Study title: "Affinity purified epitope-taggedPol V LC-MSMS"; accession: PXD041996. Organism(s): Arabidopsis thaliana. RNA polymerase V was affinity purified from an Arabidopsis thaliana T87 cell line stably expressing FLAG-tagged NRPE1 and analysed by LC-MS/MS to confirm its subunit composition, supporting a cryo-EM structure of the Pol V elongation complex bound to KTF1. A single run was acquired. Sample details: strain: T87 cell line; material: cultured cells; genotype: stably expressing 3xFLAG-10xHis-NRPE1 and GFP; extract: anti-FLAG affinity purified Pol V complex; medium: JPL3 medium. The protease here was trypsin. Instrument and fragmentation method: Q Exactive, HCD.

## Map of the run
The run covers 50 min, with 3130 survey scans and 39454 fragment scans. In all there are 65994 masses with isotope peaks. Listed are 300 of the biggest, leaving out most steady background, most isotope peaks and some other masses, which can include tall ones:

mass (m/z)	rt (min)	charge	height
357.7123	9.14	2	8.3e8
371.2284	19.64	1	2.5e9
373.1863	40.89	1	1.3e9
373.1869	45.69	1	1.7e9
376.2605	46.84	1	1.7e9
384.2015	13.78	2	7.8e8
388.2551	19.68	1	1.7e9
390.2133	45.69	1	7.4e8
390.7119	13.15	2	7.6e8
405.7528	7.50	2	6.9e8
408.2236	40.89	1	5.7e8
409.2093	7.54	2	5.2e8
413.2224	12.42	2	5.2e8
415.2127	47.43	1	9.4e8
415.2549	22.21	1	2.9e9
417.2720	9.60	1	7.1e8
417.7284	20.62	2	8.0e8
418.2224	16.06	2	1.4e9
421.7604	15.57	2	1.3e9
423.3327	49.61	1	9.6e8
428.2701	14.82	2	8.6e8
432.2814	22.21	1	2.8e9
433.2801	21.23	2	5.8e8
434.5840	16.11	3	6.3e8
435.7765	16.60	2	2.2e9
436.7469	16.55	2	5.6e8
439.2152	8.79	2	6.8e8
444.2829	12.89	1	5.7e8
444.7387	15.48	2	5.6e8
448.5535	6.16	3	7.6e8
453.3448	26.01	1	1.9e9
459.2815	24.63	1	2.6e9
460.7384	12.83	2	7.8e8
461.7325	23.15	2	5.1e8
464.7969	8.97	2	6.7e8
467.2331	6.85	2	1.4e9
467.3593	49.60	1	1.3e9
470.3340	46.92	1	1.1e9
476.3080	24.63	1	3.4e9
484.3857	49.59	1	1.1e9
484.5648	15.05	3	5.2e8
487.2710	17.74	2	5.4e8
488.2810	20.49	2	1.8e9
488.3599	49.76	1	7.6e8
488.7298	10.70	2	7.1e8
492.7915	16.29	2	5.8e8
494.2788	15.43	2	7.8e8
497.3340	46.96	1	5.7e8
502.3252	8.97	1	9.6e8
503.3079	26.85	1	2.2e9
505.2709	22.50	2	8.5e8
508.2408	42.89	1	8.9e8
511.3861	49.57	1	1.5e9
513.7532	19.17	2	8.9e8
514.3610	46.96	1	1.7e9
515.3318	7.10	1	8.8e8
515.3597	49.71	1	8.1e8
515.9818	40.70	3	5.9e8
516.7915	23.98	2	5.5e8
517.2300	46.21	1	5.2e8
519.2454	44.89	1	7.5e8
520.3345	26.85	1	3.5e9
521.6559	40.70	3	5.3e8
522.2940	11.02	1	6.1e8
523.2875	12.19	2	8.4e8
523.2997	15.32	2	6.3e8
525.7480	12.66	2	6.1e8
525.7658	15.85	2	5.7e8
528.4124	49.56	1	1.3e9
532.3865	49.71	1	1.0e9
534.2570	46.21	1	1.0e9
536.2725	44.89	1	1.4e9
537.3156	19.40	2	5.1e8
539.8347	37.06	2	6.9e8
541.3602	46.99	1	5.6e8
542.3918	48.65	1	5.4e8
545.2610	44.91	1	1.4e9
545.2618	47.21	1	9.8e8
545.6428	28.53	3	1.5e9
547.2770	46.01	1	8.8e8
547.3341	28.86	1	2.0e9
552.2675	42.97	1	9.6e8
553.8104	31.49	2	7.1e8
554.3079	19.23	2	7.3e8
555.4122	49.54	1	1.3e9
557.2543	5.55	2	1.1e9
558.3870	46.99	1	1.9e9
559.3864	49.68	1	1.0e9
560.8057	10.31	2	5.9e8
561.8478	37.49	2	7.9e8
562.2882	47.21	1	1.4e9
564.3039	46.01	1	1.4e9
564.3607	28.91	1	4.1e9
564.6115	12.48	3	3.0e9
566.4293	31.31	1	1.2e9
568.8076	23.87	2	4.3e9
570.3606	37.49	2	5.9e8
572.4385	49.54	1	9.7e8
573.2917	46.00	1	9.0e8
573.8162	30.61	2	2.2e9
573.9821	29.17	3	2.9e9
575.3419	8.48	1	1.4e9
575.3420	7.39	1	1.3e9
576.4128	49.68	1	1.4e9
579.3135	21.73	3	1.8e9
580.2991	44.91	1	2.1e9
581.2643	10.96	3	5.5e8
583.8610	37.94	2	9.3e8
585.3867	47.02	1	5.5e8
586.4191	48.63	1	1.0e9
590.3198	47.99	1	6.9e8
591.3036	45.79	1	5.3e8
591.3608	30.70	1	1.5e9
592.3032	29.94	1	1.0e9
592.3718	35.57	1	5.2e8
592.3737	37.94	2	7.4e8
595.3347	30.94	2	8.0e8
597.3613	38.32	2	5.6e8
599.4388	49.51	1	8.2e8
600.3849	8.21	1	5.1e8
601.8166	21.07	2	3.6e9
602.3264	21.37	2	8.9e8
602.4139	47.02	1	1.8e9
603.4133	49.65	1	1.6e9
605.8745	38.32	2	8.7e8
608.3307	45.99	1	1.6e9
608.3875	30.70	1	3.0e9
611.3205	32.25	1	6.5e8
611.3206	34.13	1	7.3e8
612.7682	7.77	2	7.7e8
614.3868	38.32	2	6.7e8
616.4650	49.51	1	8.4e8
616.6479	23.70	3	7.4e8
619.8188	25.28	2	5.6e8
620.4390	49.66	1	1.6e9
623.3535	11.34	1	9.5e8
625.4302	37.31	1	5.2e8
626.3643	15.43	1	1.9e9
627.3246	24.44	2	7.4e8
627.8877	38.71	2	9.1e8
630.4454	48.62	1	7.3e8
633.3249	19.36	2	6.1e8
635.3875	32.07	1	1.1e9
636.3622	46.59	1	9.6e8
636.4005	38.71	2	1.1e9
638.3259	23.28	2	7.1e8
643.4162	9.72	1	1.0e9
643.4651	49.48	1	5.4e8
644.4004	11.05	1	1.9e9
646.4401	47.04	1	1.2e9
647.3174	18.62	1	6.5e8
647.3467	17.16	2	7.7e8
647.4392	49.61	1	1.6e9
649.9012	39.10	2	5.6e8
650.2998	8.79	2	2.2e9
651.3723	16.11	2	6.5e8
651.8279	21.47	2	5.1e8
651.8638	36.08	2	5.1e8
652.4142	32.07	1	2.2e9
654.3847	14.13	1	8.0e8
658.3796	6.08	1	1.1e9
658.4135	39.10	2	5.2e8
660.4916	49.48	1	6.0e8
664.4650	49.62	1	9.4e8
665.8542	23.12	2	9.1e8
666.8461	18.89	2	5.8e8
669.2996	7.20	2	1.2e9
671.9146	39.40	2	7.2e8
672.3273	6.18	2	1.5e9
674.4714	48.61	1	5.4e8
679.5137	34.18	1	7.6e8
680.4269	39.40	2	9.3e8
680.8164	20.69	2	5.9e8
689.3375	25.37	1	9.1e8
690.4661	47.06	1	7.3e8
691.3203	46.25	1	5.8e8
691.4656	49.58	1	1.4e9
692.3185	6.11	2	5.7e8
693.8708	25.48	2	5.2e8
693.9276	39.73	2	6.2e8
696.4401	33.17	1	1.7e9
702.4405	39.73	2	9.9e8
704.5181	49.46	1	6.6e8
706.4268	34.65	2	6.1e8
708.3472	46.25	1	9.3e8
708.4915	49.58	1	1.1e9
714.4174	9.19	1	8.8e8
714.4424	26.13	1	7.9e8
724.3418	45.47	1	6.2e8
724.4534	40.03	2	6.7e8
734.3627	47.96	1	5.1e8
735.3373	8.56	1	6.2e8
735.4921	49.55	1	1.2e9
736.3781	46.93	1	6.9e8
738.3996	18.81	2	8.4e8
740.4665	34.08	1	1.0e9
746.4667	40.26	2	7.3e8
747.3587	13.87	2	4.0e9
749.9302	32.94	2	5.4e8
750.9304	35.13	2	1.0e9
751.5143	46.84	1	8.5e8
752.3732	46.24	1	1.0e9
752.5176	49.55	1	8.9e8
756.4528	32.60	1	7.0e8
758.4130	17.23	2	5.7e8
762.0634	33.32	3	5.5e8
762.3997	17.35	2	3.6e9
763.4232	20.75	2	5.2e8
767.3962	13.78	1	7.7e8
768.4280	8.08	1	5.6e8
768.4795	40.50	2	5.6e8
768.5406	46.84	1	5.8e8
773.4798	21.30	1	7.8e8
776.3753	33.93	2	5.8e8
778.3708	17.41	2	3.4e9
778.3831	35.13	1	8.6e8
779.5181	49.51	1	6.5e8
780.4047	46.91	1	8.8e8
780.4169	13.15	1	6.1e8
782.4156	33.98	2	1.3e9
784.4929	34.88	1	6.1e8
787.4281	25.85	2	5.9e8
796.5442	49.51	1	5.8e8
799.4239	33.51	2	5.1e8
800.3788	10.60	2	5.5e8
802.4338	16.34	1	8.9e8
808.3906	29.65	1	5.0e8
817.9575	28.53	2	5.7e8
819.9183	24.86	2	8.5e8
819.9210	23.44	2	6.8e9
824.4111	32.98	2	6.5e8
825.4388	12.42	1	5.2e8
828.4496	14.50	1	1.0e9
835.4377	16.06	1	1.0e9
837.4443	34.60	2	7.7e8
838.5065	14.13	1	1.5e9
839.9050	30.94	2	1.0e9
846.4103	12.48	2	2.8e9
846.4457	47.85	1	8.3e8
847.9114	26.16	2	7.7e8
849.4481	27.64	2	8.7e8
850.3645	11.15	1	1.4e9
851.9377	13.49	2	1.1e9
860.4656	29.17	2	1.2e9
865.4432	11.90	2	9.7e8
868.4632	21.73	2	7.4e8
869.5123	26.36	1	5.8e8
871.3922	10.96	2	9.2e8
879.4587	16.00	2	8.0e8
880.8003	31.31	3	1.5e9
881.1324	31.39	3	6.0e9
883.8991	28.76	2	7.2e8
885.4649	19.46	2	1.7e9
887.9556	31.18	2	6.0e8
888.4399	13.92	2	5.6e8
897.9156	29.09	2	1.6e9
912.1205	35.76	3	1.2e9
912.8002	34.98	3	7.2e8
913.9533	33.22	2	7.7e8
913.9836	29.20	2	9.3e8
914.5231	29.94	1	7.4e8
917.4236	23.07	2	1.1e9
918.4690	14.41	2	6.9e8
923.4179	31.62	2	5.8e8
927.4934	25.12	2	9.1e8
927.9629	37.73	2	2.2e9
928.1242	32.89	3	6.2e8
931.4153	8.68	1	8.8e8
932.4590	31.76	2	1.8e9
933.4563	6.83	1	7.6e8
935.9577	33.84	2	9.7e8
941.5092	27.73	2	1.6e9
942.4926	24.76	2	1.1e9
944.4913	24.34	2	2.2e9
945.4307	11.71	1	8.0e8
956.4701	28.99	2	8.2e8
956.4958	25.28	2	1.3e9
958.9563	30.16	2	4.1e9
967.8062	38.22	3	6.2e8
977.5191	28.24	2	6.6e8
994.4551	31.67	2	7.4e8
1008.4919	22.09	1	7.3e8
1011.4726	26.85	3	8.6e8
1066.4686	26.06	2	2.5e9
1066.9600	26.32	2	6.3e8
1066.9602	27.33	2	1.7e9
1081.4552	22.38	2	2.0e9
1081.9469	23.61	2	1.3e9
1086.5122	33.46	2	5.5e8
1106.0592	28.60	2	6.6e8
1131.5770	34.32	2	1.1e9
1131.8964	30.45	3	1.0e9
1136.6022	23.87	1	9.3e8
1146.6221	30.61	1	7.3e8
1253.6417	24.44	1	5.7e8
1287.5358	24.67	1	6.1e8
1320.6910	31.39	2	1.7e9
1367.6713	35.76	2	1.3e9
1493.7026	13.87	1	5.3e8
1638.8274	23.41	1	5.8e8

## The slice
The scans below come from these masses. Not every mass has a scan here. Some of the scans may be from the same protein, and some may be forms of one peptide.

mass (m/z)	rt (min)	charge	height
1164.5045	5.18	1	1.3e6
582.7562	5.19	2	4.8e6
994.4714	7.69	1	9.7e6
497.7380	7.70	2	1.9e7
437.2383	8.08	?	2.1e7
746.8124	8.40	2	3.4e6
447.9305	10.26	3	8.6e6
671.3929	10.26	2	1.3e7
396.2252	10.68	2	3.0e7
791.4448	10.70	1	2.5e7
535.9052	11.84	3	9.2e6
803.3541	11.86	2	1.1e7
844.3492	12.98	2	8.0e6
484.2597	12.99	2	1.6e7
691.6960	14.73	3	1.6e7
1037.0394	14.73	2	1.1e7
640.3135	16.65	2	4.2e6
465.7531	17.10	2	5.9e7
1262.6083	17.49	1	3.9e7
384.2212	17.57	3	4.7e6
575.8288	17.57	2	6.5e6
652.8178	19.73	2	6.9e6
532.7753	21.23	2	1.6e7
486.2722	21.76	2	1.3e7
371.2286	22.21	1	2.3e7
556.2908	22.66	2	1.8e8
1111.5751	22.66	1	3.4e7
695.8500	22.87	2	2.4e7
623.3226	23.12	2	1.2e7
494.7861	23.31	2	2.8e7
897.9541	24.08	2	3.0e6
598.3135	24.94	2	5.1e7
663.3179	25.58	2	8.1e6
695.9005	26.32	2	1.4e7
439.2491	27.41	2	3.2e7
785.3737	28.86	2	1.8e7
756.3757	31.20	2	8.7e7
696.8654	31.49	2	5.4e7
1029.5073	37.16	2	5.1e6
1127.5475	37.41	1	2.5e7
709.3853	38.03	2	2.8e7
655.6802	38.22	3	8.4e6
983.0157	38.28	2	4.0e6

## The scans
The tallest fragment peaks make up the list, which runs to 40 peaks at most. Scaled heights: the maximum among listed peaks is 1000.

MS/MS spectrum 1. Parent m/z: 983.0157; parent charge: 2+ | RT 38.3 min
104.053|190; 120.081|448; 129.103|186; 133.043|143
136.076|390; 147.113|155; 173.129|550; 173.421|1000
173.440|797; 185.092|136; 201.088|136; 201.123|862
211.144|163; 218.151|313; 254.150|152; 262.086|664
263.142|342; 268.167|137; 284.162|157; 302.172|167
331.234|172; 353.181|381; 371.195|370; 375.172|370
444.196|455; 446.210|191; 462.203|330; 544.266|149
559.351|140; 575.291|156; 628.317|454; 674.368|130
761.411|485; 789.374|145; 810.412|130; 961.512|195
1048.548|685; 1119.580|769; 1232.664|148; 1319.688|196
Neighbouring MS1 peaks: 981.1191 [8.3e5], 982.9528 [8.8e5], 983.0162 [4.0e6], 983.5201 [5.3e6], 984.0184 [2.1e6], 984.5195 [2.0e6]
Top candidate: TVTC(cam)IASLASSLSDDLLAK, near certain
Protein: Cullin-associated NEDD8-dissociated protein 1 (CAND1, Q8L5Y6)
Peak labels: b2 201.123; y11 1119.580; y10 1048.548; internal TC(cam) 262.086; a2 173.129; y7 761.411; b4-H2O 444.196; b6-H2O 628.317; internal TC(cam)I 375.172; b4 462.203; y2 218.151; y13 1319.688; y9 961.512; y1-H2O 129.103; y3 331.234; b3 302.172; b3-H2O 284.162; b5 575.291; y1 147.113; y12 1232.664; imm(C(cam)) 133.043; y5 559.351; y6 674.368

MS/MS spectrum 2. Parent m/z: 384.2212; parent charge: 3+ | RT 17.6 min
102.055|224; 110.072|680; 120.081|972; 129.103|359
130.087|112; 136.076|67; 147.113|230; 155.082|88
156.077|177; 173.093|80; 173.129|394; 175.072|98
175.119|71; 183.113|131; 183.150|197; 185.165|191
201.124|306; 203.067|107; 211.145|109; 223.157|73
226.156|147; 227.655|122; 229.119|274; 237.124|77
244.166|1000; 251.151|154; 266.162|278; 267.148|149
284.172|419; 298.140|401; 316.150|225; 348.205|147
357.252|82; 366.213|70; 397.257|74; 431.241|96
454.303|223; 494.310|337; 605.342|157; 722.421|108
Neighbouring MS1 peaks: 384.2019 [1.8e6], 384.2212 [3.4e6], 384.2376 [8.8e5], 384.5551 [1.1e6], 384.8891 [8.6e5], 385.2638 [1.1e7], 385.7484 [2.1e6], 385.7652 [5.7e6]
Top candidate: LDSLVEPLHK, near certain
Protein: Cullin-associated NEDD8-dissociated protein 1 (CAND1, Q8L5Y6)
Peak labels: imm(H) 110.072; y2 284.172; b3-H2O 298.140; y1-H2O 129.103; y4 494.310; a2 201.124; y2-H2O 266.162; b2 229.119; y1 147.113; b3 316.150; imm(E) 102.055; y5-H2O 605.342; y2-NH3 267.148; internal PLH 348.205; y1-NH3 130.087; y6 722.421; y3 397.257

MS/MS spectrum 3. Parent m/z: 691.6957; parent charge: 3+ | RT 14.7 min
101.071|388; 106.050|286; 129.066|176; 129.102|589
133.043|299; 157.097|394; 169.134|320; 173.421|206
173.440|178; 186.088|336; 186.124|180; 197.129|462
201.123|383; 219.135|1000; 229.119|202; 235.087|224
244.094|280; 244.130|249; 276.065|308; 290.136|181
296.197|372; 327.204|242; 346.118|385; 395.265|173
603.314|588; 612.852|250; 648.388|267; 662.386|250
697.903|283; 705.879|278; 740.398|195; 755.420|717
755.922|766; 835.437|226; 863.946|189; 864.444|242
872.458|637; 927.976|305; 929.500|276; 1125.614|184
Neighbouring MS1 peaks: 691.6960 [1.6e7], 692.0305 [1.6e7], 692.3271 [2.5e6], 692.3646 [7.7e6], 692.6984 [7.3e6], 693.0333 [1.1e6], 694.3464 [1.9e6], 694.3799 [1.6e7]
Top candidate: VGSSSGKPTKPVVVADC(cam)GQLS, near certain
Protein: Peptidyl-prolyl cis-trans isomerase CYP18-3 (CYP18-3, P34790)
Peak labels: y2 219.135; b16++ isotope 755.922; b16++ 755.420; a2 129.102; b7 603.314; internal PV 197.129; b2 157.097; imm(Q) 101.071; internal C(cam)GQ 346.118; y2-H2O 201.123; internal PVV 296.197; internal GQ 186.088; internal PV-CO 169.134; internal DC(cam) 276.065; b19++ 927.976; imm(C(cam)) 133.043; y1 106.050; b15++ 697.903; b10 929.500; b13++ 612.852; b14++ 662.386; b3 244.130; b18++ isotope 864.444; internal KPT 327.204; b17++ 835.437; b18++ 863.946; internal GK 186.124; internal PVVV 395.265

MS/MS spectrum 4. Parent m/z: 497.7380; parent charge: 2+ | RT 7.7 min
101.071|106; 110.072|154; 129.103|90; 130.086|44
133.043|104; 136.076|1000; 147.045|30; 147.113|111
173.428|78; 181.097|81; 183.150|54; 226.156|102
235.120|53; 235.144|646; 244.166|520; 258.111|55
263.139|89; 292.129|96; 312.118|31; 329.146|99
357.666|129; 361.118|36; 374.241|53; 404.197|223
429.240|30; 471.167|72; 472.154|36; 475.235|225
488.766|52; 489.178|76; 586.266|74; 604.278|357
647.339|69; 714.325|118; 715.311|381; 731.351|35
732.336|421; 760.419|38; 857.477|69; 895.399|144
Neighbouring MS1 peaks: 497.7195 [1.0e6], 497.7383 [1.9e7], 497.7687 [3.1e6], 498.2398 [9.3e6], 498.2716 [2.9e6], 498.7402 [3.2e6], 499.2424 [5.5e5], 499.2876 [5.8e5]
Top candidate: VYQEAC(cam)PK, near certain
Protein: Cullin-associated NEDD8-dissociated protein 1 (CAND1, Q8L5Y6)
Peak labels: imm(Y) 136.076; a2 235.144; y2 244.166; y6 732.336; y6-NH3 715.311; y5 604.278; y4 475.235; y3 404.197; y7 895.399; y6-H2O++ 357.666; y6-H2O 714.325; y1 147.113; imm(Q) 101.071; imm(C(cam)) 133.043; y2-H2O 226.156; internal QEA 329.146; internal YQ 292.129; y1-H2O 129.103; b2 263.139; internal QEAC(cam) 489.178; y5-H2O 586.266; internal QE 258.111; y1-NH3 130.086; internal EAC(cam) 361.118

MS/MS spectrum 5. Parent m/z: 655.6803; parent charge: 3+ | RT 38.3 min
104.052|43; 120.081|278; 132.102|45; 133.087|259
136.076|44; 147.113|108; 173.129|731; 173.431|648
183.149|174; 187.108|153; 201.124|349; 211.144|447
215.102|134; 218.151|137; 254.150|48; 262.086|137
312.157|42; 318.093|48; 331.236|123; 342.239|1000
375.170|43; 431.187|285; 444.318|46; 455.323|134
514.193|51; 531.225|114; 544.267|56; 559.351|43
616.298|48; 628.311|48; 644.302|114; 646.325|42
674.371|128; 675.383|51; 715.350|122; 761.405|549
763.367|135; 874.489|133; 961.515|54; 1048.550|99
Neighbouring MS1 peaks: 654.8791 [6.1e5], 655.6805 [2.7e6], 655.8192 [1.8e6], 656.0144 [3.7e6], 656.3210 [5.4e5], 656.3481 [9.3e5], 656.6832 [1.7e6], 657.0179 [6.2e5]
Same neutral mass as scan 1, at another charge and at about the same time. Recurring here: scan 1's y1, y2, y3, y5, y6, y7, y9 and y10.
Top candidate: TVTC(cam)IASLASSLSDDLLAK, near certain
Protein: Cullin-associated NEDD8-dissociated protein 1 (CAND1, Q8L5Y6)
Peak labels: a2 173.129; y7 761.405; b2 201.124; y2 218.151; y8 874.489; y6 674.371; y3 331.236; b7-H2O 715.350; y1 147.113; y10 1048.550; y9 961.515; b6-H2O 628.311; internal SDD 318.093; y4 444.318; y5 559.351; internal TC(cam)I 375.170; b6 646.325

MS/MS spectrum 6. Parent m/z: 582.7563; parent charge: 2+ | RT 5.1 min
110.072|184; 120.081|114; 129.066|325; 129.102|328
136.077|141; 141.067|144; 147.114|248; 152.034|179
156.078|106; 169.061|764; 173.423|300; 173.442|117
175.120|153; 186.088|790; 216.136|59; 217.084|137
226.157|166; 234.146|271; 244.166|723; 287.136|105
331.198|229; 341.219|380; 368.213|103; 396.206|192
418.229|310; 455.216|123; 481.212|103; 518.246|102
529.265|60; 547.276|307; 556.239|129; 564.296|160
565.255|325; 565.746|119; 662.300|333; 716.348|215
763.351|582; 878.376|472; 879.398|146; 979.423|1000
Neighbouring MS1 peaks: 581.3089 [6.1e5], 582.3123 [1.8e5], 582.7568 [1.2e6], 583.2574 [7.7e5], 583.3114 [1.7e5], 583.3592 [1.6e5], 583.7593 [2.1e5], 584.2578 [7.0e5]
Top candidate: GQTDTDESSPK, near certain
Protein: Cullin-associated NEDD8-dissociated protein 1 (CAND1, Q8L5Y6)
Peak labels: y9 979.423; b2 186.088; b2-NH3 169.061; y2 244.166; y7 763.351; y8 878.376; y6 662.300; y1-H2O 129.102; y4 418.229; y5 547.276; y1 147.114; y3 331.198; y2-H2O 226.157; internal TD 217.084; b3 287.136; y9-H2O++ 481.212; y5-H2O 529.265

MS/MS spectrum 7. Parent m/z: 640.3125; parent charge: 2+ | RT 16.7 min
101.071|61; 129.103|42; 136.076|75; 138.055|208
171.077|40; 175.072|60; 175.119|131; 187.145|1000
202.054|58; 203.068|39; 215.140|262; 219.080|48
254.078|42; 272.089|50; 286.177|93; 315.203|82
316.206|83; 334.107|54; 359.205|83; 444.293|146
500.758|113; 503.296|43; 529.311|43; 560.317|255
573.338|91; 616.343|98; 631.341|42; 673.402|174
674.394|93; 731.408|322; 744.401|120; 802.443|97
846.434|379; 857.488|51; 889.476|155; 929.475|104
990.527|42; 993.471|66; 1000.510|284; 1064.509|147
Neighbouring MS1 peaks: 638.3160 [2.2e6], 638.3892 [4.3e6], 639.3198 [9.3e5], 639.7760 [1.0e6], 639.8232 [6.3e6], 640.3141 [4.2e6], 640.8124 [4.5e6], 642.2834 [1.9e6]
Top candidate: DSSTSELGSAGLR, near certain
Protein: Bulb-type lectin domain-containing protein (At5g18470, A0A178U7R3)
Peak labels: y6 560.317; y7 673.402; y9 889.476; y1 175.119; y8 802.443; a2 175.072; b3-H2O 272.089; y5 503.296; y10 990.527; b2 203.068

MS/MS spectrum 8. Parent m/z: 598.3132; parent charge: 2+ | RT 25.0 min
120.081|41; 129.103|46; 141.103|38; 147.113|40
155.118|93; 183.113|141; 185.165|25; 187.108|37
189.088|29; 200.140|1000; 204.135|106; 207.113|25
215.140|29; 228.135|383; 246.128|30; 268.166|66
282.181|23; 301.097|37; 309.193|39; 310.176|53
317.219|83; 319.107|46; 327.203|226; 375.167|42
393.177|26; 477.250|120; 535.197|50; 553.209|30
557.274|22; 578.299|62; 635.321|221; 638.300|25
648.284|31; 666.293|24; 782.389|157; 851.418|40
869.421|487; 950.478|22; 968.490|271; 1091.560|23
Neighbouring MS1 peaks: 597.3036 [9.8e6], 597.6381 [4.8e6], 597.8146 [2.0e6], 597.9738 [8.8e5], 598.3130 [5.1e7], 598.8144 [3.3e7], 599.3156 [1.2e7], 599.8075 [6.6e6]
Top candidate: NLVSFGTC(cam)IGK, near certain
Protein: 60S ribosome subunit biogenesis protein NIP7 homolog (AXX17_At4g18460, A0A178UZN8)
Peak labels: a2 200.140; y8 869.421; b2 228.135; y9 968.490; b3 327.203; y6 635.321; y7 782.389; y4 477.250; y2 204.135; y3 317.219; y5 578.299; b3-NH3 310.176; internal GTC(cam) 319.107; y1-H2O 129.103; imm(F) 120.081; y8-H2O 851.418; y1 147.113; b3-H2O 309.193; y2-NH3 187.108; internal GTC(cam)-H2O 301.097; internal SFGT 393.177; y9-H2O 950.478

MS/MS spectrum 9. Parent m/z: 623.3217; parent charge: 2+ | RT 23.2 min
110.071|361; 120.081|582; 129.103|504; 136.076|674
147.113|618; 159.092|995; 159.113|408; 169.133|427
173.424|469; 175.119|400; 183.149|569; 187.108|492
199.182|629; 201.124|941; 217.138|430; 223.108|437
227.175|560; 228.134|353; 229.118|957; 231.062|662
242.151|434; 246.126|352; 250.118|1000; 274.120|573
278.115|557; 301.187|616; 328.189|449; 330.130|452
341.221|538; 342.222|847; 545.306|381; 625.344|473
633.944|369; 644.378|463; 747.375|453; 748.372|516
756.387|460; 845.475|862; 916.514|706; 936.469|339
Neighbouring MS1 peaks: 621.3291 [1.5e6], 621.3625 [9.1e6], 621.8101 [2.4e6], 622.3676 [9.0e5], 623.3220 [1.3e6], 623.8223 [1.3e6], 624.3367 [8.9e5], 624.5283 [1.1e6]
Top candidate: DDVAGDVSGLAVK, likely
Protein: Cullin-associated NEDD8-dissociated protein 1 (CAND1, Q8L5Y6), if the peptide is right
Peak labels: y9 845.475; y10 916.514; b2 231.062; y1 147.113; y1-H2O 129.103; b3 330.130

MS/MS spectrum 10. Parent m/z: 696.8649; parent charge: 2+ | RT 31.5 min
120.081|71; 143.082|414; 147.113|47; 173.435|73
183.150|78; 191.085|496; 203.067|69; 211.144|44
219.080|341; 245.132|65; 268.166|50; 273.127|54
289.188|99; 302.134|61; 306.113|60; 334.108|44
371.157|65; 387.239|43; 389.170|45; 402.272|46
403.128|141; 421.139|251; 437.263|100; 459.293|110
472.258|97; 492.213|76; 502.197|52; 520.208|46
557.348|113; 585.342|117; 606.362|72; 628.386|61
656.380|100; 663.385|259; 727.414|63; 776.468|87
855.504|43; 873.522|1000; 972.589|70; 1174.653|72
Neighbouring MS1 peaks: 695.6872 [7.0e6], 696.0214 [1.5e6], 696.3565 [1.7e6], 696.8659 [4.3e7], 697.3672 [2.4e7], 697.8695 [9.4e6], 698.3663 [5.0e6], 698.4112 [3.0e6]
Top candidate: SMSDVPLGFGIAAK, near certain
Protein: 60S ribosome subunit biogenesis protein NIP7 homolog (AXX17_At4g18460, A0A178UZN8)
Peak labels: y9 873.522; a2 191.085; internal AA 143.082; b2 219.080; y7 663.385; b4 421.139; b4-H2O 403.128; internal PLGFGI 585.342; y5 459.293; y9++ 437.263; y3 289.188; internal PLGFG 472.258; y8 776.468; internal PL-CO 183.150; a5 492.213; y12 1174.653; y6 606.362; imm(F) 120.081; y10 972.589; internal SD 203.067; internal SDV 302.134; b3 306.113; b5-H2O 502.197; internal PLG 268.166; y1 147.113; y4 402.272; b5 520.208; internal MSD 334.108; internal PL 211.144

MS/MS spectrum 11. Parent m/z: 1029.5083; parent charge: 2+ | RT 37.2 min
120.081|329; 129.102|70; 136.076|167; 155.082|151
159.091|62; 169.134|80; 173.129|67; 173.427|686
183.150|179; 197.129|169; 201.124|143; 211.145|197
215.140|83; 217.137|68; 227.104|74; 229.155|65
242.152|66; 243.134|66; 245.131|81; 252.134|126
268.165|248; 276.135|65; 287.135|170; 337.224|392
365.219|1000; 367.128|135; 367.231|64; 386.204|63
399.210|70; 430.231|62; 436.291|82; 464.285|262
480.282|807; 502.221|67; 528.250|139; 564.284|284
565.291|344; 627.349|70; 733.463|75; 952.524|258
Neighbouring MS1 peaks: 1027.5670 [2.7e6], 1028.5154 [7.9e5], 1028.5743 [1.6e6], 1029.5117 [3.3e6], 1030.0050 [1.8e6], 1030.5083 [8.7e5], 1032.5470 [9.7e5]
Top candidate: no peptide assigned

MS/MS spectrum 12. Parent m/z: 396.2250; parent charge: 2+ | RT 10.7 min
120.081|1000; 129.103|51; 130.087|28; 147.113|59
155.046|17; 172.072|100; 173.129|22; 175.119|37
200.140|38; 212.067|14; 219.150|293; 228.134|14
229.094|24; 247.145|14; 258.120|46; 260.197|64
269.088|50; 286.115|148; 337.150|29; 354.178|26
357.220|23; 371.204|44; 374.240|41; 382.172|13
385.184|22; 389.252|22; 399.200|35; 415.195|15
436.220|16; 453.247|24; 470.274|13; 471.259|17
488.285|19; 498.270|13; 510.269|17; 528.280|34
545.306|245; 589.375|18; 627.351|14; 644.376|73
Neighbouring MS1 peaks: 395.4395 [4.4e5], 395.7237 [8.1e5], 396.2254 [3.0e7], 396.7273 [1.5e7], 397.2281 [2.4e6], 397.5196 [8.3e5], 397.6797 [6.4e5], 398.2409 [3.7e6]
Top candidate: FVGNNLK, near certain
Protein: 60S ribosome subunit biogenesis protein NIP7 homolog (AXX17_At4g18460, A0A178UZN8)
Peak labels: imm(F) 120.081; a2 219.150; y5 545.306; internal GNN 286.115; internal GN 172.072; y6 644.376; y2 260.197; y1 147.113; y1-H2O 129.103; y3 374.240; internal NL-CO 200.140; internal GNNL 399.200; y5-NH3 528.280; y1-NH3 130.087; internal NN 229.094; internal VGNN 385.184; y4 488.285; y4-NH3 471.259; y6-NH3 627.351; b2 247.145; internal NL 228.134; y4-H2O 470.274

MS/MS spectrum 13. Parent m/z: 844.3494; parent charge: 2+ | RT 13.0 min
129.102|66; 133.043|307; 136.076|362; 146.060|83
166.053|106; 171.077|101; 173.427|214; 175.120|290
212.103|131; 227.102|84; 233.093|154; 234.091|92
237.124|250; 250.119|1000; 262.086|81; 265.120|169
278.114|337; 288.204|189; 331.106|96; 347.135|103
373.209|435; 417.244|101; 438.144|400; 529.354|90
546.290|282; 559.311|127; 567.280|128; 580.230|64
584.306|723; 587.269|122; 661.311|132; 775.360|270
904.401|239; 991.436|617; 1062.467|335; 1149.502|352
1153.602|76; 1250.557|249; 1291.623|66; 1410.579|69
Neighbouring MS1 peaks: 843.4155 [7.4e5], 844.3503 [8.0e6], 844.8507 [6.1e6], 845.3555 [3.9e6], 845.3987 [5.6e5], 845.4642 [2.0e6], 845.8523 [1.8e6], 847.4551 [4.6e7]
Top candidate: NYC(cam)TSASENDEELR, near certain
Protein: Cullin-associated NEDD8-dissociated protein 1 (CAND1, Q8L5Y6)
Peak labels: a2 250.119; y8 991.436; b3 438.144; imm(Y) 136.076; y10 1149.502; b2 278.114; y9 1062.467; imm(C(cam)) 133.043; y1 175.120; y4 546.290; y6 775.360; y11 1250.557; y7 904.401; y2 288.204; y5 661.311; y3 417.244; internal C(cam)T-CO 234.091; internal C(cam)T 262.086; y12 1410.579

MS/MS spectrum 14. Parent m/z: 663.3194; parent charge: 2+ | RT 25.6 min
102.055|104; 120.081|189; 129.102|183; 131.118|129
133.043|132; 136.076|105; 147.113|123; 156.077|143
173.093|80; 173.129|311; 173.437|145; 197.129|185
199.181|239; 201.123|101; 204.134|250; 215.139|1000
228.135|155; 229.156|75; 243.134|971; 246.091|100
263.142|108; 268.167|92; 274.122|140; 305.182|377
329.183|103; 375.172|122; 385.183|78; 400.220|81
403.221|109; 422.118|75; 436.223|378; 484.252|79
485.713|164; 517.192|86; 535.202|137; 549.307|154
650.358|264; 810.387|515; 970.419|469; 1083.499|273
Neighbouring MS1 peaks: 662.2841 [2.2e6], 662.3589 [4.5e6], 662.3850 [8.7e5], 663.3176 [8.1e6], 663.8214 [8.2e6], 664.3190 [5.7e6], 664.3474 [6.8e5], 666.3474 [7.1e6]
Top candidate: LELC(cam)C(cam)TLMTGK, near certain
Protein: Cullin-associated NEDD8-dissociated protein 1 (CAND1, Q8L5Y6)
Peak labels: a2 215.139; b2 243.134; y7 810.387; y8 970.419; y4 436.223; y3 305.182; y9 1083.499; y6 650.358; y2 204.134; y1-H2O 129.102; y8++ 485.713; y5 549.307; internal LC(cam) 274.122; internal LC(cam)C(cam)T 535.202; imm(C(cam)) 133.043; y1 147.113; internal C(cam)TL 375.172; imm(E) 102.055; internal C(cam)C(cam)T 422.118

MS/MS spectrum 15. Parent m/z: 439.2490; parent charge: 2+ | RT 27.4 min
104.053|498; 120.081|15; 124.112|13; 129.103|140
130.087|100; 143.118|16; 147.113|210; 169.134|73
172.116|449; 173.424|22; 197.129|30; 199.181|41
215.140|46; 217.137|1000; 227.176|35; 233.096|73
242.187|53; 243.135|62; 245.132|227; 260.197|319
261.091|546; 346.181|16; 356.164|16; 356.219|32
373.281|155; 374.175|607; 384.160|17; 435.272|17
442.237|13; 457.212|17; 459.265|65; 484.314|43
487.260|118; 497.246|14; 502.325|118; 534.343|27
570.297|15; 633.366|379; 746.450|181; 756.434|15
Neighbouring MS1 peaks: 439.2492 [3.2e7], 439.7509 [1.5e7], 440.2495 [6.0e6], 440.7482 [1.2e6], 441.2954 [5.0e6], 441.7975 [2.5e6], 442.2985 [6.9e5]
Top candidate: MLMEILK, near certain
Protein: Cullin-associated NEDD8-dissociated protein 1 (CAND1, Q8L5Y6)
Peak labels: a2 217.137; internal LME 374.175; internal ME 261.091; imm(M) 104.053; y5 633.366; y2 260.197; b2 245.132; y1 147.113; y6 746.450; y3 373.281; y1-H2O 129.103; internal LMEI 487.260; y4 502.325; y1-NH3 130.087; internal ME-CO 233.096; internal EI 243.135; y2-H2O 242.187; internal EI-CO 215.140; y4-H2O 484.314; internal IL-CO 199.181; internal IL 227.176; internal EIL 356.219; internal LME-H2O 356.164

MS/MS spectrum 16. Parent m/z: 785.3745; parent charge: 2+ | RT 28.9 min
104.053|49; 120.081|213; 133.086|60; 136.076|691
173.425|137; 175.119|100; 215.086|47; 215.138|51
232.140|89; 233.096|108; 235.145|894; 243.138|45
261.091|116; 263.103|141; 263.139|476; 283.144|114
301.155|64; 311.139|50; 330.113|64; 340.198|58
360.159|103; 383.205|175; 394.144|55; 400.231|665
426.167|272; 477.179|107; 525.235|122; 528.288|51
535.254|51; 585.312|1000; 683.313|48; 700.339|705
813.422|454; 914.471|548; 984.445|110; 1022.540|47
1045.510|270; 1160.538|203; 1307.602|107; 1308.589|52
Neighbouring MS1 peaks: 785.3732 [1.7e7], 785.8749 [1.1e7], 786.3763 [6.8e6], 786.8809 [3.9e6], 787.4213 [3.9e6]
Top candidate: VYFDMTIDGQPAGR, near certain
Protein: Peptidyl-prolyl cis-trans isomerase CYP18-3 (CYP18-3, P34790)
Peak labels: y6 585.312; a2 235.145; y7 700.339; imm(Y) 136.076; y4 400.231; y9 914.471; b2 263.139; y8 813.422; internal YFD 426.167; y10 1045.510; imm(F) 120.081; y11 1160.538; y4-NH3 383.205; internal FD 263.103; b4 525.235; internal YF-CO 283.144; internal MT 233.096; y12 1307.602; y1 175.119; y2 232.140; internal FDM 394.144; internal TI 215.138; y5 528.288; internal YF 311.139; imm(M) 104.053; y7-NH3 683.313; internal MT-H2O 215.086

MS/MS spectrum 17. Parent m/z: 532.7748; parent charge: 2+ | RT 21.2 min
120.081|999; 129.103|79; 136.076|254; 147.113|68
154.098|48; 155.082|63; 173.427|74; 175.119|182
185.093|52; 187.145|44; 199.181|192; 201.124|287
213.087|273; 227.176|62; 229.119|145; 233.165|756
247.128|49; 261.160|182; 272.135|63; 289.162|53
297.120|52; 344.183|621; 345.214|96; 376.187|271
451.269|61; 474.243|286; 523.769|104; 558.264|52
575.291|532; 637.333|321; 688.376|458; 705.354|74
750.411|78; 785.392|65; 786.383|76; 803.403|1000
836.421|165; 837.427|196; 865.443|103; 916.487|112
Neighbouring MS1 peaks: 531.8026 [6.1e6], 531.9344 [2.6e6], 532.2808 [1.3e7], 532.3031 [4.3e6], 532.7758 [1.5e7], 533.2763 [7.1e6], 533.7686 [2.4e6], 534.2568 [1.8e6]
Top candidate: QADIGEYLR, very likely
Protein: 60S ribosome subunit biogenesis protein NIP7 homolog (AXX17_At4g18460, A0A178UZN8)
Peak labels: y5 637.333; imm(Y) 136.076; y1 175.119; parent-H2O++ 523.769; y7 865.443; y6 750.411; y3 451.269; b3-H2O 297.120

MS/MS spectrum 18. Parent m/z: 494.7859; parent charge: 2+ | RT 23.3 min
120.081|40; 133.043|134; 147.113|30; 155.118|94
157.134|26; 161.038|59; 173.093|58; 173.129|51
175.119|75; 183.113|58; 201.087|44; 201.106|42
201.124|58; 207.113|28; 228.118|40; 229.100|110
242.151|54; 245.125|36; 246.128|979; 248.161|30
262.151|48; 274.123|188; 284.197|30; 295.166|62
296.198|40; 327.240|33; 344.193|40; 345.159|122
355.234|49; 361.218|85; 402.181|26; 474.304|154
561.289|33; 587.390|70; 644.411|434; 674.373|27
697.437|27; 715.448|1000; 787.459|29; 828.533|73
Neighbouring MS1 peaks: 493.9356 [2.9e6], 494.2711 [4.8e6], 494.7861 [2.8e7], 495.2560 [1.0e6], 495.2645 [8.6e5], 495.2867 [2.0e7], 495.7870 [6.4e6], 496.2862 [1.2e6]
Top candidate: C(cam)LAGLIVSR, near certain
Protein: Cullin-associated NEDD8-dissociated protein 1 (CAND1, Q8L5Y6)
Peak labels: y7 715.448; a2 246.128; y6 644.411; b2 274.123; y4 474.304; a1 133.043; b3 345.159; y3 361.218; y1 175.119; y8 828.533; y5 587.390; internal LAG 242.151; internal LAGL 355.234; y2 262.151; y3-NH3 344.193; y2-NH3 245.125; internal GLI 284.197; y7-H2O 697.437; b4 402.181

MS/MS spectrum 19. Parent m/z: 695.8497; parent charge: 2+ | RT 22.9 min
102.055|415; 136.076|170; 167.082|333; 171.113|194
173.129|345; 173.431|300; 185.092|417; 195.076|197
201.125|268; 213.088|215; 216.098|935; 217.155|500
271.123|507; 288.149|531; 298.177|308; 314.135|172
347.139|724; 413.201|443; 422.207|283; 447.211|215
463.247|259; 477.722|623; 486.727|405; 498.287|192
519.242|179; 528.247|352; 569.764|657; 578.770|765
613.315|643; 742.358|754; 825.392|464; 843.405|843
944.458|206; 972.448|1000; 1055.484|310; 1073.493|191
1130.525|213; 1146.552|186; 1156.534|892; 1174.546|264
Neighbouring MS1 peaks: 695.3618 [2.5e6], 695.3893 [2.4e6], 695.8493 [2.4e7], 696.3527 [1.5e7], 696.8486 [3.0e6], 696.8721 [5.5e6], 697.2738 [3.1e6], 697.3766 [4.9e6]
Top candidate: MRPLDETETTVV, near certain
Protein: 60S ribosome subunit biogenesis protein NIP7 homolog (AXX17_At4g18460, A0A178UZN8)
Peak labels: b8 972.448; b10-H2O 1156.534; b7 843.405; b10-H2O++ 578.770; b6 742.358; b5 613.315; b8-H2O++ 477.722; b2 288.149; b2-NH3 271.123; y2 217.155; b7-H2O 825.392; b7-H2O++ 413.201; imm(E) 102.055; b8++ 486.727; b9-H2O++ 528.247; internal TV-CO 173.129; b9-H2O 1055.484; b7++ 422.207; internal TV 201.125; b10 1174.546; a8 944.458; b4 498.287; b9 1073.493; a10 1146.552

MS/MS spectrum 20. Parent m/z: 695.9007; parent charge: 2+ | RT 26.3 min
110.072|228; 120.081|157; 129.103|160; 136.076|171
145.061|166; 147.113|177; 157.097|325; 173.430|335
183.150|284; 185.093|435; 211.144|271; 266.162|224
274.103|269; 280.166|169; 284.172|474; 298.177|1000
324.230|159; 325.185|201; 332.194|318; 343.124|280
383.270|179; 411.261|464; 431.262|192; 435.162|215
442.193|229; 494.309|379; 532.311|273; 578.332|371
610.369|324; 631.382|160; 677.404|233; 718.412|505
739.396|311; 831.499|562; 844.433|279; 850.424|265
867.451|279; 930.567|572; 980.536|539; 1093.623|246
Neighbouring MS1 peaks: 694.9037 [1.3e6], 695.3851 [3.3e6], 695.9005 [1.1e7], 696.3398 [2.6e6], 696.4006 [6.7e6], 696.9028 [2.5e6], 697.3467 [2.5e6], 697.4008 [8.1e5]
Top candidate: SPLLLQMNPIHK, near certain
Protein: Glutathione S-transferase U19 (GSTU19, Q9ZRW8) (or a close relative)
Peak labels: b3 298.177; y8 980.536; y2 284.172; b4 411.261; b2 185.093; y4 494.309; a2 157.097; y6 739.396; internal PL-CO 183.150; y7 867.451; internal PL 211.144; y7-NH3 850.424; y9 1093.623; imm(H) 110.072; y2-H2O 266.162; internal NPI 325.185; y1 147.113; b3-H2O 280.166; y1-H2O 129.103; internal PLL 324.230

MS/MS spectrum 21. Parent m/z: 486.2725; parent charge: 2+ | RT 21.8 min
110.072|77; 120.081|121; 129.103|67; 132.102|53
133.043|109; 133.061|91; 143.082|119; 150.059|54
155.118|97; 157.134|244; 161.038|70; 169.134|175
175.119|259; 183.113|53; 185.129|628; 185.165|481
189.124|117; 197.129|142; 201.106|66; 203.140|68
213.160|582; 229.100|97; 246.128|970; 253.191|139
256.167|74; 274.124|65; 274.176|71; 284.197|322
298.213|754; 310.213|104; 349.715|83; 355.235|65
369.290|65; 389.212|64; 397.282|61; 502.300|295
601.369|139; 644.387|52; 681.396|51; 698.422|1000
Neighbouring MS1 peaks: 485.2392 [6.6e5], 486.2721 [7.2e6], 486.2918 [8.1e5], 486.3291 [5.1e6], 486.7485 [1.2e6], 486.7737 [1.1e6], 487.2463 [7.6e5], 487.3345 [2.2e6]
Top candidate: C(cam)LPVLVDR, near certain
Protein: Cullin-associated NEDD8-dissociated protein 1 (CAND1, Q8L5Y6)
Peak labels: y6 698.422; a2 246.128; y4 502.300; y1 175.119; y5 601.369; a1 133.043; internal LPV 310.213; y6++ 349.715; b2 274.124; y3 389.212; y6-NH3 681.396

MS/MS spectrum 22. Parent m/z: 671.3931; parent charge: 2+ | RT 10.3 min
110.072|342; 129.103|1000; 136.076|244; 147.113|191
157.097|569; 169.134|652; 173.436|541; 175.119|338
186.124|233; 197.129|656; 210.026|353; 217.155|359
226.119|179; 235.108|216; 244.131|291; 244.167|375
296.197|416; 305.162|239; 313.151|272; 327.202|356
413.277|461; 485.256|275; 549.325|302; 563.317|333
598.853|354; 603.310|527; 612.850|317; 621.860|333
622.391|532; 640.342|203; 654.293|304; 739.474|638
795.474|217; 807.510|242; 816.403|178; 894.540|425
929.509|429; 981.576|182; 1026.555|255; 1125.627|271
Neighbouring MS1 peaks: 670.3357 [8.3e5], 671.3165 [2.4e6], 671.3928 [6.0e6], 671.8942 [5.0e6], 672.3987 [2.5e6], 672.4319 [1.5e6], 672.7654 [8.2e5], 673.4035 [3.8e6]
Compared with scan 3, the neutral mass is about 731.29 Da lighter. Shared peaks include that scan's b2, b3, b7, b10 and b13++.
Top candidate: VGSSSGKPTKPVVV, near certain
Protein: Peptidyl-prolyl cis-trans isomerase CYP18-3 (CYP18-3, P34790)
Peak labels: a2 129.103; internal PV 197.129; internal PV-CO 169.134; y7 739.474; b2 157.097; internal PTKPVV 622.391; b7 603.310; y4 413.277; b10 929.509; internal PVV 296.197; y2 217.155; internal KPT 327.202; y13++ 621.860; b12++ 563.317; b13++ 612.850; b3 244.131; b4-H2O 313.151; b12 1125.627; b11 1026.555; internal GK 186.124; b3-H2O 226.119

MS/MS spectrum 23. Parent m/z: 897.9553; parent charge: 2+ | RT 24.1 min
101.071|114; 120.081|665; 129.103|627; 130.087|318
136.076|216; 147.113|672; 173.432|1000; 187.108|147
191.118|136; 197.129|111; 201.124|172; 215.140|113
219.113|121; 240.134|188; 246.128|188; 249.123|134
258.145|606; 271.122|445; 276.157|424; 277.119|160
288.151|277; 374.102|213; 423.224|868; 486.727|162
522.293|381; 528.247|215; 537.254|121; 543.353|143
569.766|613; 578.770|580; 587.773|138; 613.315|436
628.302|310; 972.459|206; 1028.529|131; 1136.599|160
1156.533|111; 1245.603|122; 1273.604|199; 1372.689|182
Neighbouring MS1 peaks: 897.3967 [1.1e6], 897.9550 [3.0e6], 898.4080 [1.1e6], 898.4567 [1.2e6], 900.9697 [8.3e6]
Relative to scan 19, the neutral mass is about 404.21 Da heavier. The peaks in common include scan 19's b2, b5, b8 and b8++.
Top candidate: MRPLDETETTVVFEK, near certain
Protein: 60S ribosome subunit biogenesis protein NIP7 homolog (AXX17_At4g18460, A0A178UZN8)
Peak labels: y3 423.224; y1 147.113; imm(F) 120.081; y1-H2O 129.103; y2-H2O 258.145; b10-H2O++ 578.770; b2-NH3 271.122; b5 613.315; y2 276.157; y4 522.293; y1-NH3 130.087; b11-H2O++ 628.302; b2 288.151; b9-H2O++ 528.247; b8 972.459; b11 1273.604; b12 1372.689; internal TV 201.124; b8++ 486.727; internal FE 277.119; b10++ 587.773; internal FE-CO 249.123; b9++ 537.254; b10-H2O 1156.533

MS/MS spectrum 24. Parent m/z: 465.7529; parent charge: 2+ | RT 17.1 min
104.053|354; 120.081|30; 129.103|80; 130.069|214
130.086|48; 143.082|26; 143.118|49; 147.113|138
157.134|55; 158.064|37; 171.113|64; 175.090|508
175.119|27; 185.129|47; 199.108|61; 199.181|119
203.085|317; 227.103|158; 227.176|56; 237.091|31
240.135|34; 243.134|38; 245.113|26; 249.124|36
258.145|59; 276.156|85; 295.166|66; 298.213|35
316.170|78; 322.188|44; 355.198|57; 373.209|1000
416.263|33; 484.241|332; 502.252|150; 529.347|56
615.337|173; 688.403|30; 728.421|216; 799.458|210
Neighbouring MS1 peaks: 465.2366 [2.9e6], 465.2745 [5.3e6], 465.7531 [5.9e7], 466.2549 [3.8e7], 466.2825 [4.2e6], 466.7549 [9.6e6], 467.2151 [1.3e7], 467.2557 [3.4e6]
Top candidate: MALIEPEK, near certain
Protein: Cullin-associated NEDD8-dissociated protein 1 (CAND1, Q8L5Y6)
Peak labels: y3 373.209; a2 175.090; imm(M) 104.053; y4-H2O 484.241; b2 203.085; y6 728.421; y7 799.458; y5 615.337; internal EP 227.103; y4 502.252; y1 147.113; internal LI-CO 199.181; y2 276.156; y1-H2O 129.103; b3 316.170; internal EP-CO 199.108; y2-H2O 258.145; y3-H2O 355.198; internal LI 227.176; internal AL-CO 157.134; y1-NH3 130.086; internal AL 185.129; internal IE 243.134; internal ALI 298.213

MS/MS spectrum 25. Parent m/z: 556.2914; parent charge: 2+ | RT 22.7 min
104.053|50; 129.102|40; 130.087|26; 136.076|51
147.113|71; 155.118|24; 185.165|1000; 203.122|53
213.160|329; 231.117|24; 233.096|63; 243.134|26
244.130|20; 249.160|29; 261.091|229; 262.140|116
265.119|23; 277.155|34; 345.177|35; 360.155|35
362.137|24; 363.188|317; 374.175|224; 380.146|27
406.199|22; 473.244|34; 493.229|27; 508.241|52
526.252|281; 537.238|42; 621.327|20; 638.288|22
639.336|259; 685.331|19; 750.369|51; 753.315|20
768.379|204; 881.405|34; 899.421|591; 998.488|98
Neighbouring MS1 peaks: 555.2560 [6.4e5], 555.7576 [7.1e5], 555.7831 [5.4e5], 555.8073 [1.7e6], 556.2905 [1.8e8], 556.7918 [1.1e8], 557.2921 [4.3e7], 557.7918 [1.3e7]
Top candidate: IVMELYTDK, near certain
Protein: Peptidyl-prolyl cis-trans isomerase CYP18-3 (CYP18-3, P34790) (or a close relative)
Peak labels: a2 185.165; y7 899.421; b2 213.160; y3 363.188; y4 526.252; y5 639.336; internal ME 261.091; internal MEL 374.175; y6 768.379; y2 262.140; y8 998.488; y1 147.113; internal ME-CO 233.096; internal VM-CO 203.122; y4-H2O 508.241; y6-H2O 750.369; imm(Y) 136.076; imm(M) 104.053; internal MELY 537.238; y1-H2O 129.102; y3-H2O 345.177; y7-H2O 881.405; b4 473.244; internal LY 277.155; internal LY-CO 249.160; internal LYTD 493.229; internal YTD 380.146; y1-NH3 130.087; internal EL 243.134; internal YTD-H2O 362.137; internal VM 231.117; internal YT 265.119; internal ELY 406.199; y5-H2O 621.327; y2-H2O 244.130

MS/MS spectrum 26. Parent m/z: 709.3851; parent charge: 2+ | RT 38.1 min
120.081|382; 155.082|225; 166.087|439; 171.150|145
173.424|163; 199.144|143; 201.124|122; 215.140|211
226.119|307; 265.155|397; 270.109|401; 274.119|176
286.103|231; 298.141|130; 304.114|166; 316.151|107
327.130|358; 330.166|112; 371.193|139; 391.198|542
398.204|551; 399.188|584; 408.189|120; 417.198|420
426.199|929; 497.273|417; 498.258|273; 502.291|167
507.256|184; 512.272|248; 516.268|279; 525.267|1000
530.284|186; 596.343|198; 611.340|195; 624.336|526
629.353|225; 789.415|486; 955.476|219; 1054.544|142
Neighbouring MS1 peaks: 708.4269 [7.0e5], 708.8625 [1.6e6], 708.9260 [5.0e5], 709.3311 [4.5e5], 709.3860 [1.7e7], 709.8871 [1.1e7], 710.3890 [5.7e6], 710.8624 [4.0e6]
Top candidate: ITDSIVPGDGVVVF, near certain
Protein: 60S ribosome subunit biogenesis protein NIP7 homolog (AXX17_At4g18460, A0A178UZN8)
Peak labels: internal PGDGVV 525.267; internal PGDGV 426.199; b4-H2O 399.188; y8 789.415; y1 166.087; b4 417.198; internal PGD 270.109; y2 265.155; imm(F) 120.081; internal PGDG 327.130; b5-H2O 512.272; internal TDS-H2O 286.103; b6 629.353; b10 955.476; b2 215.140; b6-H2O 611.340; b5 530.284; a5 502.291; internal TDS 304.114; b11 1054.544; internal DGVV 371.193; internal DSI-H2O 298.141; b3 330.166; internal DSI 316.151

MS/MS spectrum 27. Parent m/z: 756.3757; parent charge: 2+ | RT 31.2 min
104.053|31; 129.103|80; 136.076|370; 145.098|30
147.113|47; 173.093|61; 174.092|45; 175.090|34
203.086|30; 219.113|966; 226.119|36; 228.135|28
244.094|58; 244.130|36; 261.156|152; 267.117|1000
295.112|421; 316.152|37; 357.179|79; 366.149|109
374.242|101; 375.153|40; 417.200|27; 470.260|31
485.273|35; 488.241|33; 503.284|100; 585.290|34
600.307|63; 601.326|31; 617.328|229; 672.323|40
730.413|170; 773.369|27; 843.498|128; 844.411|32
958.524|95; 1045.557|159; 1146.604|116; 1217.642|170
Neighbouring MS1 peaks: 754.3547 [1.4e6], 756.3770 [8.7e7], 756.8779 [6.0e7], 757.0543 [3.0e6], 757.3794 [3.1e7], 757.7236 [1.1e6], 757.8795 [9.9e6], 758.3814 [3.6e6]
Top candidate: YMATSDLLNELNK, near certain
Protein: Cullin-associated NEDD8-dissociated protein 1 (CAND1, Q8L5Y6)
Peak labels: a2 267.117; b2 295.112; imm(Y) 136.076; y5 617.328; y6 730.413; y11 1217.642; y9 1045.557; y2 261.156; y7 843.498; y10 1146.604; b3 366.149; y3 374.242; y4 503.284; y8 958.524; y1-H2O 129.103; internal LNE 357.179; y5-NH3 600.307; internal AT 173.093; internal NE 244.094; y1 147.113; internal ATSD 375.153; internal SDL 316.152; y2-NH3 244.130; y4-H2O 485.273; internal MA-CO 175.090; internal LLNE 470.260; imm(M) 104.053; internal AT-CO 145.098; internal MA 203.086; internal LN 228.135; internal TSDL 417.200

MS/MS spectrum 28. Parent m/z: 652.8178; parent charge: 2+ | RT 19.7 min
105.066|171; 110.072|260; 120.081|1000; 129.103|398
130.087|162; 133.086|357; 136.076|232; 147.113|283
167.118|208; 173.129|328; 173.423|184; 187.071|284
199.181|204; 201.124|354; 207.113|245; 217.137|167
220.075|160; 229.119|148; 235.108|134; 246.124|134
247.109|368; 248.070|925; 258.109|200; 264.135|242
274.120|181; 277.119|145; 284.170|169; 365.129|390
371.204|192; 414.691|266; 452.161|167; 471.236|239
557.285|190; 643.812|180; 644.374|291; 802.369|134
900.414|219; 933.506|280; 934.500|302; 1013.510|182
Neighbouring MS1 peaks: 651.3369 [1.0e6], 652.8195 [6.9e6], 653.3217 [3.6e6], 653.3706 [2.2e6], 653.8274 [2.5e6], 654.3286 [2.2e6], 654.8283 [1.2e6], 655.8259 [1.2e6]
Top candidate: QYIDEVWSHK, near certain
Protein: Glutathione S-transferase U19 (GSTU19, Q9ZRW8)
Peak labels: y1-H2O 129.103; y1 147.113; imm(H) 110.072; a2 264.135; imm(Y) 136.076; y7 900.414; y3 371.204; y4 557.285; y8 1013.510; b2-H2O 274.120; parent-H2O++ 643.812; y2 284.170; y1-NH3 130.087

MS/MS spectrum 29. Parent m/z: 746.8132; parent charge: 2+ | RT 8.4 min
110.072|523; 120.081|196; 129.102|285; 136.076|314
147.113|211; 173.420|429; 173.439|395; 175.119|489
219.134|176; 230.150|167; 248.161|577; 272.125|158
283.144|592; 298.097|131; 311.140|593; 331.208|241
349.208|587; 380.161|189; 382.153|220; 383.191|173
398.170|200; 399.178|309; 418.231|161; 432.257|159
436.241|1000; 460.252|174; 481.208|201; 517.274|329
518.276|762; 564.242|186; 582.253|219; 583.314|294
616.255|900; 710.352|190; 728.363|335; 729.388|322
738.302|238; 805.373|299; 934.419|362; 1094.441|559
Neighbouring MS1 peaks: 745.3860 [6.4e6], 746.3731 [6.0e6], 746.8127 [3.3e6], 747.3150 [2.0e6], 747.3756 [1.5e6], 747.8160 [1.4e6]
Top candidate: FNHC(cam)ESEEEGVR, near certain
Protein: Cullin-associated NEDD8-dissociated protein 1 (CAND1, Q8L5Y6)
Peak labels: y10++ 616.255; y9 1094.441; imm(H) 110.072; y1 175.119; y8 934.419; b3 399.178; y7 805.373; y3 331.208; parent-NH3++ 738.302; b3-NH3 382.153; imm(F) 120.081; y4 460.252

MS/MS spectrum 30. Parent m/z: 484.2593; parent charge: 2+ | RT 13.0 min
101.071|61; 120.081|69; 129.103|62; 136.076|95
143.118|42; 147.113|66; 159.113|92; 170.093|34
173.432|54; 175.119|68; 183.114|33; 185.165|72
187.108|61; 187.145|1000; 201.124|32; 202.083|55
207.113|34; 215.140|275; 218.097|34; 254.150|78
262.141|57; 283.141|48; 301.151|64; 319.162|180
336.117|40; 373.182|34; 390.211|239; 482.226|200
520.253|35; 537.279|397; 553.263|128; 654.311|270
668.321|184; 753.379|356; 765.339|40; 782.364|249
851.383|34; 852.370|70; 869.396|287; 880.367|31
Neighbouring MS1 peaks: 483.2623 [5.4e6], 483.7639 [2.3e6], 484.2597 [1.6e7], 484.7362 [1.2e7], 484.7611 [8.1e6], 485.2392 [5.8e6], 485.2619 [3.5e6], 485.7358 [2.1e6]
Top candidate: TLVTAYGDK, near certain
Protein: Cullin-associated NEDD8-dissociated protein 1 (CAND1, Q8L5Y6)
Peak labels: a2 187.145; y7 753.379; b2 215.140; y6 654.311; y4 482.226; y3 319.162; y5 553.263; imm(Y) 136.076; y1 147.113; y3-H2O 301.151; y1-H2O 129.103; y2 262.141; internal YGD 336.117; internal VT-H2O 183.114; internal VT 201.124

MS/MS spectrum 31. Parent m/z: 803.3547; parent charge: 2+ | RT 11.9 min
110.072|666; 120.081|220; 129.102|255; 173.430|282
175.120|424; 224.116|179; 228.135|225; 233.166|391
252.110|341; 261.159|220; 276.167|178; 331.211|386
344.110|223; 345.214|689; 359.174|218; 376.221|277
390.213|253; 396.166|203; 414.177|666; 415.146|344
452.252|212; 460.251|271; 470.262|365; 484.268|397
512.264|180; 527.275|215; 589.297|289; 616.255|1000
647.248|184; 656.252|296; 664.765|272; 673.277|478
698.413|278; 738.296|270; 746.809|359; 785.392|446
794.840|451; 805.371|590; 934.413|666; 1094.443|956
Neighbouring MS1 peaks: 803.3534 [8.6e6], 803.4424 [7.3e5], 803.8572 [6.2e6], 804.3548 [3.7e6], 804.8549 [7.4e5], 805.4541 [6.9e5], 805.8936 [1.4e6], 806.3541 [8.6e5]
Compared with scan 29, the neutral mass is about 113.08 Da heavier. The peaks in common include that scan's y1, y3, y4, y7, y8, y9 and y10++. Shifted by that mass: that scan's b3 to 512.264 (b4 here).
Top candidate: LFNHC(cam)ESEEEGVR, near certain
Protein: Cullin-associated NEDD8-dissociated protein 1 (CAND1, Q8L5Y6)
Peak labels: y10++ 616.255; y9 1094.443; y8 934.413; imm(H) 110.072; y7 805.371; y11++ 673.277; parent-NH3++ 794.840; y1 175.120; a4 484.268; a2 233.166; y3 331.211; y12++ 746.809; internal NH 252.110; y5 589.297; y11-NH3++ 664.765; y4 460.251; y12-NH3++ 738.296; b2 261.159; imm(F) 120.081; b4 512.264; internal NH-CO 224.116

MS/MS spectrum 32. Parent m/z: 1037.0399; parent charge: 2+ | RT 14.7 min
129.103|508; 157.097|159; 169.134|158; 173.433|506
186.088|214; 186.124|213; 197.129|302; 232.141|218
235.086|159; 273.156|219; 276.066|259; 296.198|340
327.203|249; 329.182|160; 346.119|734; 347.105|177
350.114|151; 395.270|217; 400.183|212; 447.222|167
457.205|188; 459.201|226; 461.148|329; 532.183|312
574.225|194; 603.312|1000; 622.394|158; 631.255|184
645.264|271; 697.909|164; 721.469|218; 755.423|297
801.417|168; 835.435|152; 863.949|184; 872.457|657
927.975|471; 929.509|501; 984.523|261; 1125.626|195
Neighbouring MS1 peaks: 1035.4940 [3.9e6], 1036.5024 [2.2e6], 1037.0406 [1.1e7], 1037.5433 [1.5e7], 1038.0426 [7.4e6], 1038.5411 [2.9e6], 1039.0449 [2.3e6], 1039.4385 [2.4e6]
The same neutral mass as scan 3, in a different charge state and at about the same time. Shared peaks include scan 3's b2, b7, b10, b15++, b16++, b17++, b18++ and b19++.
Top candidate: VGSSSGKPTKPVVVADC(cam)GQLS, near certain
Protein: Peptidyl-prolyl cis-trans isomerase CYP18-3 (CYP18-3, P34790)
Peak labels: b7 603.312; internal C(cam)GQ 346.119; a2 129.103; b10 929.509; b19++ 927.975; internal PVV 296.198; internal DC(cam)GQ 461.148; internal PV 197.129; b16++ 755.423; b20++ 984.523; internal DC(cam) 276.066; internal KPT 327.203; internal C(cam)GQL 459.201; internal SGK 273.156; internal GQ 186.088; internal GK 186.124; b5-H2O 400.183; b12 1125.626; b6-H2O 457.205; b18++ 863.949; internal ADC(cam) 347.105; b9 801.417; b15++ 697.909; y3-H2O 329.182; b2 157.097; internal PTKPVV 622.394; internal PV-CO 169.134; b17++ 835.435

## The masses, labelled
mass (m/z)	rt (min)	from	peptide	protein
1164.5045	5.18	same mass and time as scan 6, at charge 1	GQTDTDESSPK	CAND1
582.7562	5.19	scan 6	GQTDTDESSPK	CAND1
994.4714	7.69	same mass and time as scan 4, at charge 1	VYQEAC(cam)PK	CAND1
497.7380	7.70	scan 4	VYQEAC(cam)PK	CAND1
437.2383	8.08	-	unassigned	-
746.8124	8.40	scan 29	FNHC(cam)ESEEEGVR	CAND1
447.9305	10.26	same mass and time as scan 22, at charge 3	VGSSSGKPTKPVVV	CYP18-3
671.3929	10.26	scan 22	VGSSSGKPTKPVVV	CYP18-3
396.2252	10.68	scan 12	FVGNNLK	60S ribosome subunit biogenesis protein NIP7 homolog (A0A178UZN8)
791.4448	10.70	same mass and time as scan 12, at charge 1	FVGNNLK	60S ribosome subunit biogenesis protein NIP7 homolog (A0A178UZN8)
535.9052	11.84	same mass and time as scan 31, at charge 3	LFNHC(cam)ESEEEGVR	CAND1
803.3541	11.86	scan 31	LFNHC(cam)ESEEEGVR	CAND1
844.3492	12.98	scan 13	NYC(cam)TSASENDEELR	CAND1
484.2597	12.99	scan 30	TLVTAYGDK	CAND1
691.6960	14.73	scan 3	VGSSSGKPTKPVVVADC(cam)GQLS	CYP18-3
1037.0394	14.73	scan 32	VGSSSGKPTKPVVVADC(cam)GQLS	CYP18-3
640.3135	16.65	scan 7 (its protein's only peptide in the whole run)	DSSTSELGSAGLR	Bulb-type lectin domain-containing protein (A0A178U7R3) (rests on one peptide)
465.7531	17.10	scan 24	MALIEPEK	CAND1
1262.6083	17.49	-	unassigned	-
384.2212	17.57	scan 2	LDSLVEPLHK	CAND1
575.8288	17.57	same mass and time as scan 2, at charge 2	LDSLVEPLHK	CAND1
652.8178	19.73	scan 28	QYIDEVWSHK	GSTU19
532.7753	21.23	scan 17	QADIGEYLR	60S ribosome subunit biogenesis protein NIP7 homolog (A0A178UZN8)
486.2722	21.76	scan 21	C(cam)LPVLVDR	CAND1
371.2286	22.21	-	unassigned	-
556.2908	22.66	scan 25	IVMELYTDK	CYP18-3 (or a close relative)
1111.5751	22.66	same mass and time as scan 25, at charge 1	IVMELYTDK	CYP18-3 (or a close relative)
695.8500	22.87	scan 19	MRPLDETETTVV	60S ribosome subunit biogenesis protein NIP7 homolog (A0A178UZN8)
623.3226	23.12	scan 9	DDVAGDVSGLAVK (uncertain)	CAND1, if the peptide is right
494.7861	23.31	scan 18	C(cam)LAGLIVSR	CAND1
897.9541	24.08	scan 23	MRPLDETETTVVFEK	60S ribosome subunit biogenesis protein NIP7 homolog (A0A178UZN8)
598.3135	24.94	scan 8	NLVSFGTC(cam)IGK	60S ribosome subunit biogenesis protein NIP7 homolog (A0A178UZN8)
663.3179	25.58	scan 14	LELC(cam)C(cam)TLMTGK	CAND1
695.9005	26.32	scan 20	SPLLLQMNPIHK	GSTU19 (or a close relative)
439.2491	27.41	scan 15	MLMEILK	CAND1
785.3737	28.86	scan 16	VYFDMTIDGQPAGR	CYP18-3
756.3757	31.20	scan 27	YMATSDLLNELNK	CAND1
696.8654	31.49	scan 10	SMSDVPLGFGIAAK	60S ribosome subunit biogenesis protein NIP7 homolog (A0A178UZN8)
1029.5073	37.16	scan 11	unassigned	-
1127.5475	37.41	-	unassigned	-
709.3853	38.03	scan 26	ITDSIVPGDGVVVF	60S ribosome subunit biogenesis protein NIP7 homolog (A0A178UZN8)
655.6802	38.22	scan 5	TVTC(cam)IASLASSLSDDLLAK	CAND1
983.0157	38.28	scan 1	TVTC(cam)IASLASSLSDDLLAK	CAND1

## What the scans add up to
- Scans 1, 2, 4, 5, 6, 13, 14, 15, 18, 21, 24, 27, 29, 30 and 31: 14 peptides of Cullin-associated NEDD8-dissociated protein 1 (CAND1, Q8L5Y6). These scans cover residues 24-36, 191-209, 259-272, 353-361, 368-375, 408-418, 604-611, 669-677, 706-716, 816-822, 936-948, 958-965 and 1143-1152 of its 1219 residues. Scan 9 may belong here too.
- Scans 3, 16, 22, 25 and 32: 4 peptides of Peptidyl-prolyl cis-trans isomerase CYP18-3 (CYP18-3, P34790). These scans cover residues 6-28 and 152-172 of its 172 residues. 1 of the peptides could also come from a close relative.
- Scans 8, 10, 12, 17, 19, 23 and 26: 7 peptides of 60S ribosome subunit biogenesis protein NIP7 homolog (AXX17_At4g18460, A0A178UZN8). These scans cover residues 1-15, 19-25, 70-80, 129-156 and 174-182 of its 187 residues.
- Scans 20 and 28: 2 peptides of Glutathione S-transferase U19 (GSTU19, Q9ZRW8). These scans cover residues 41-52 and 72-81 of its 219 residues. 1 of the peptides could also come from a close relative.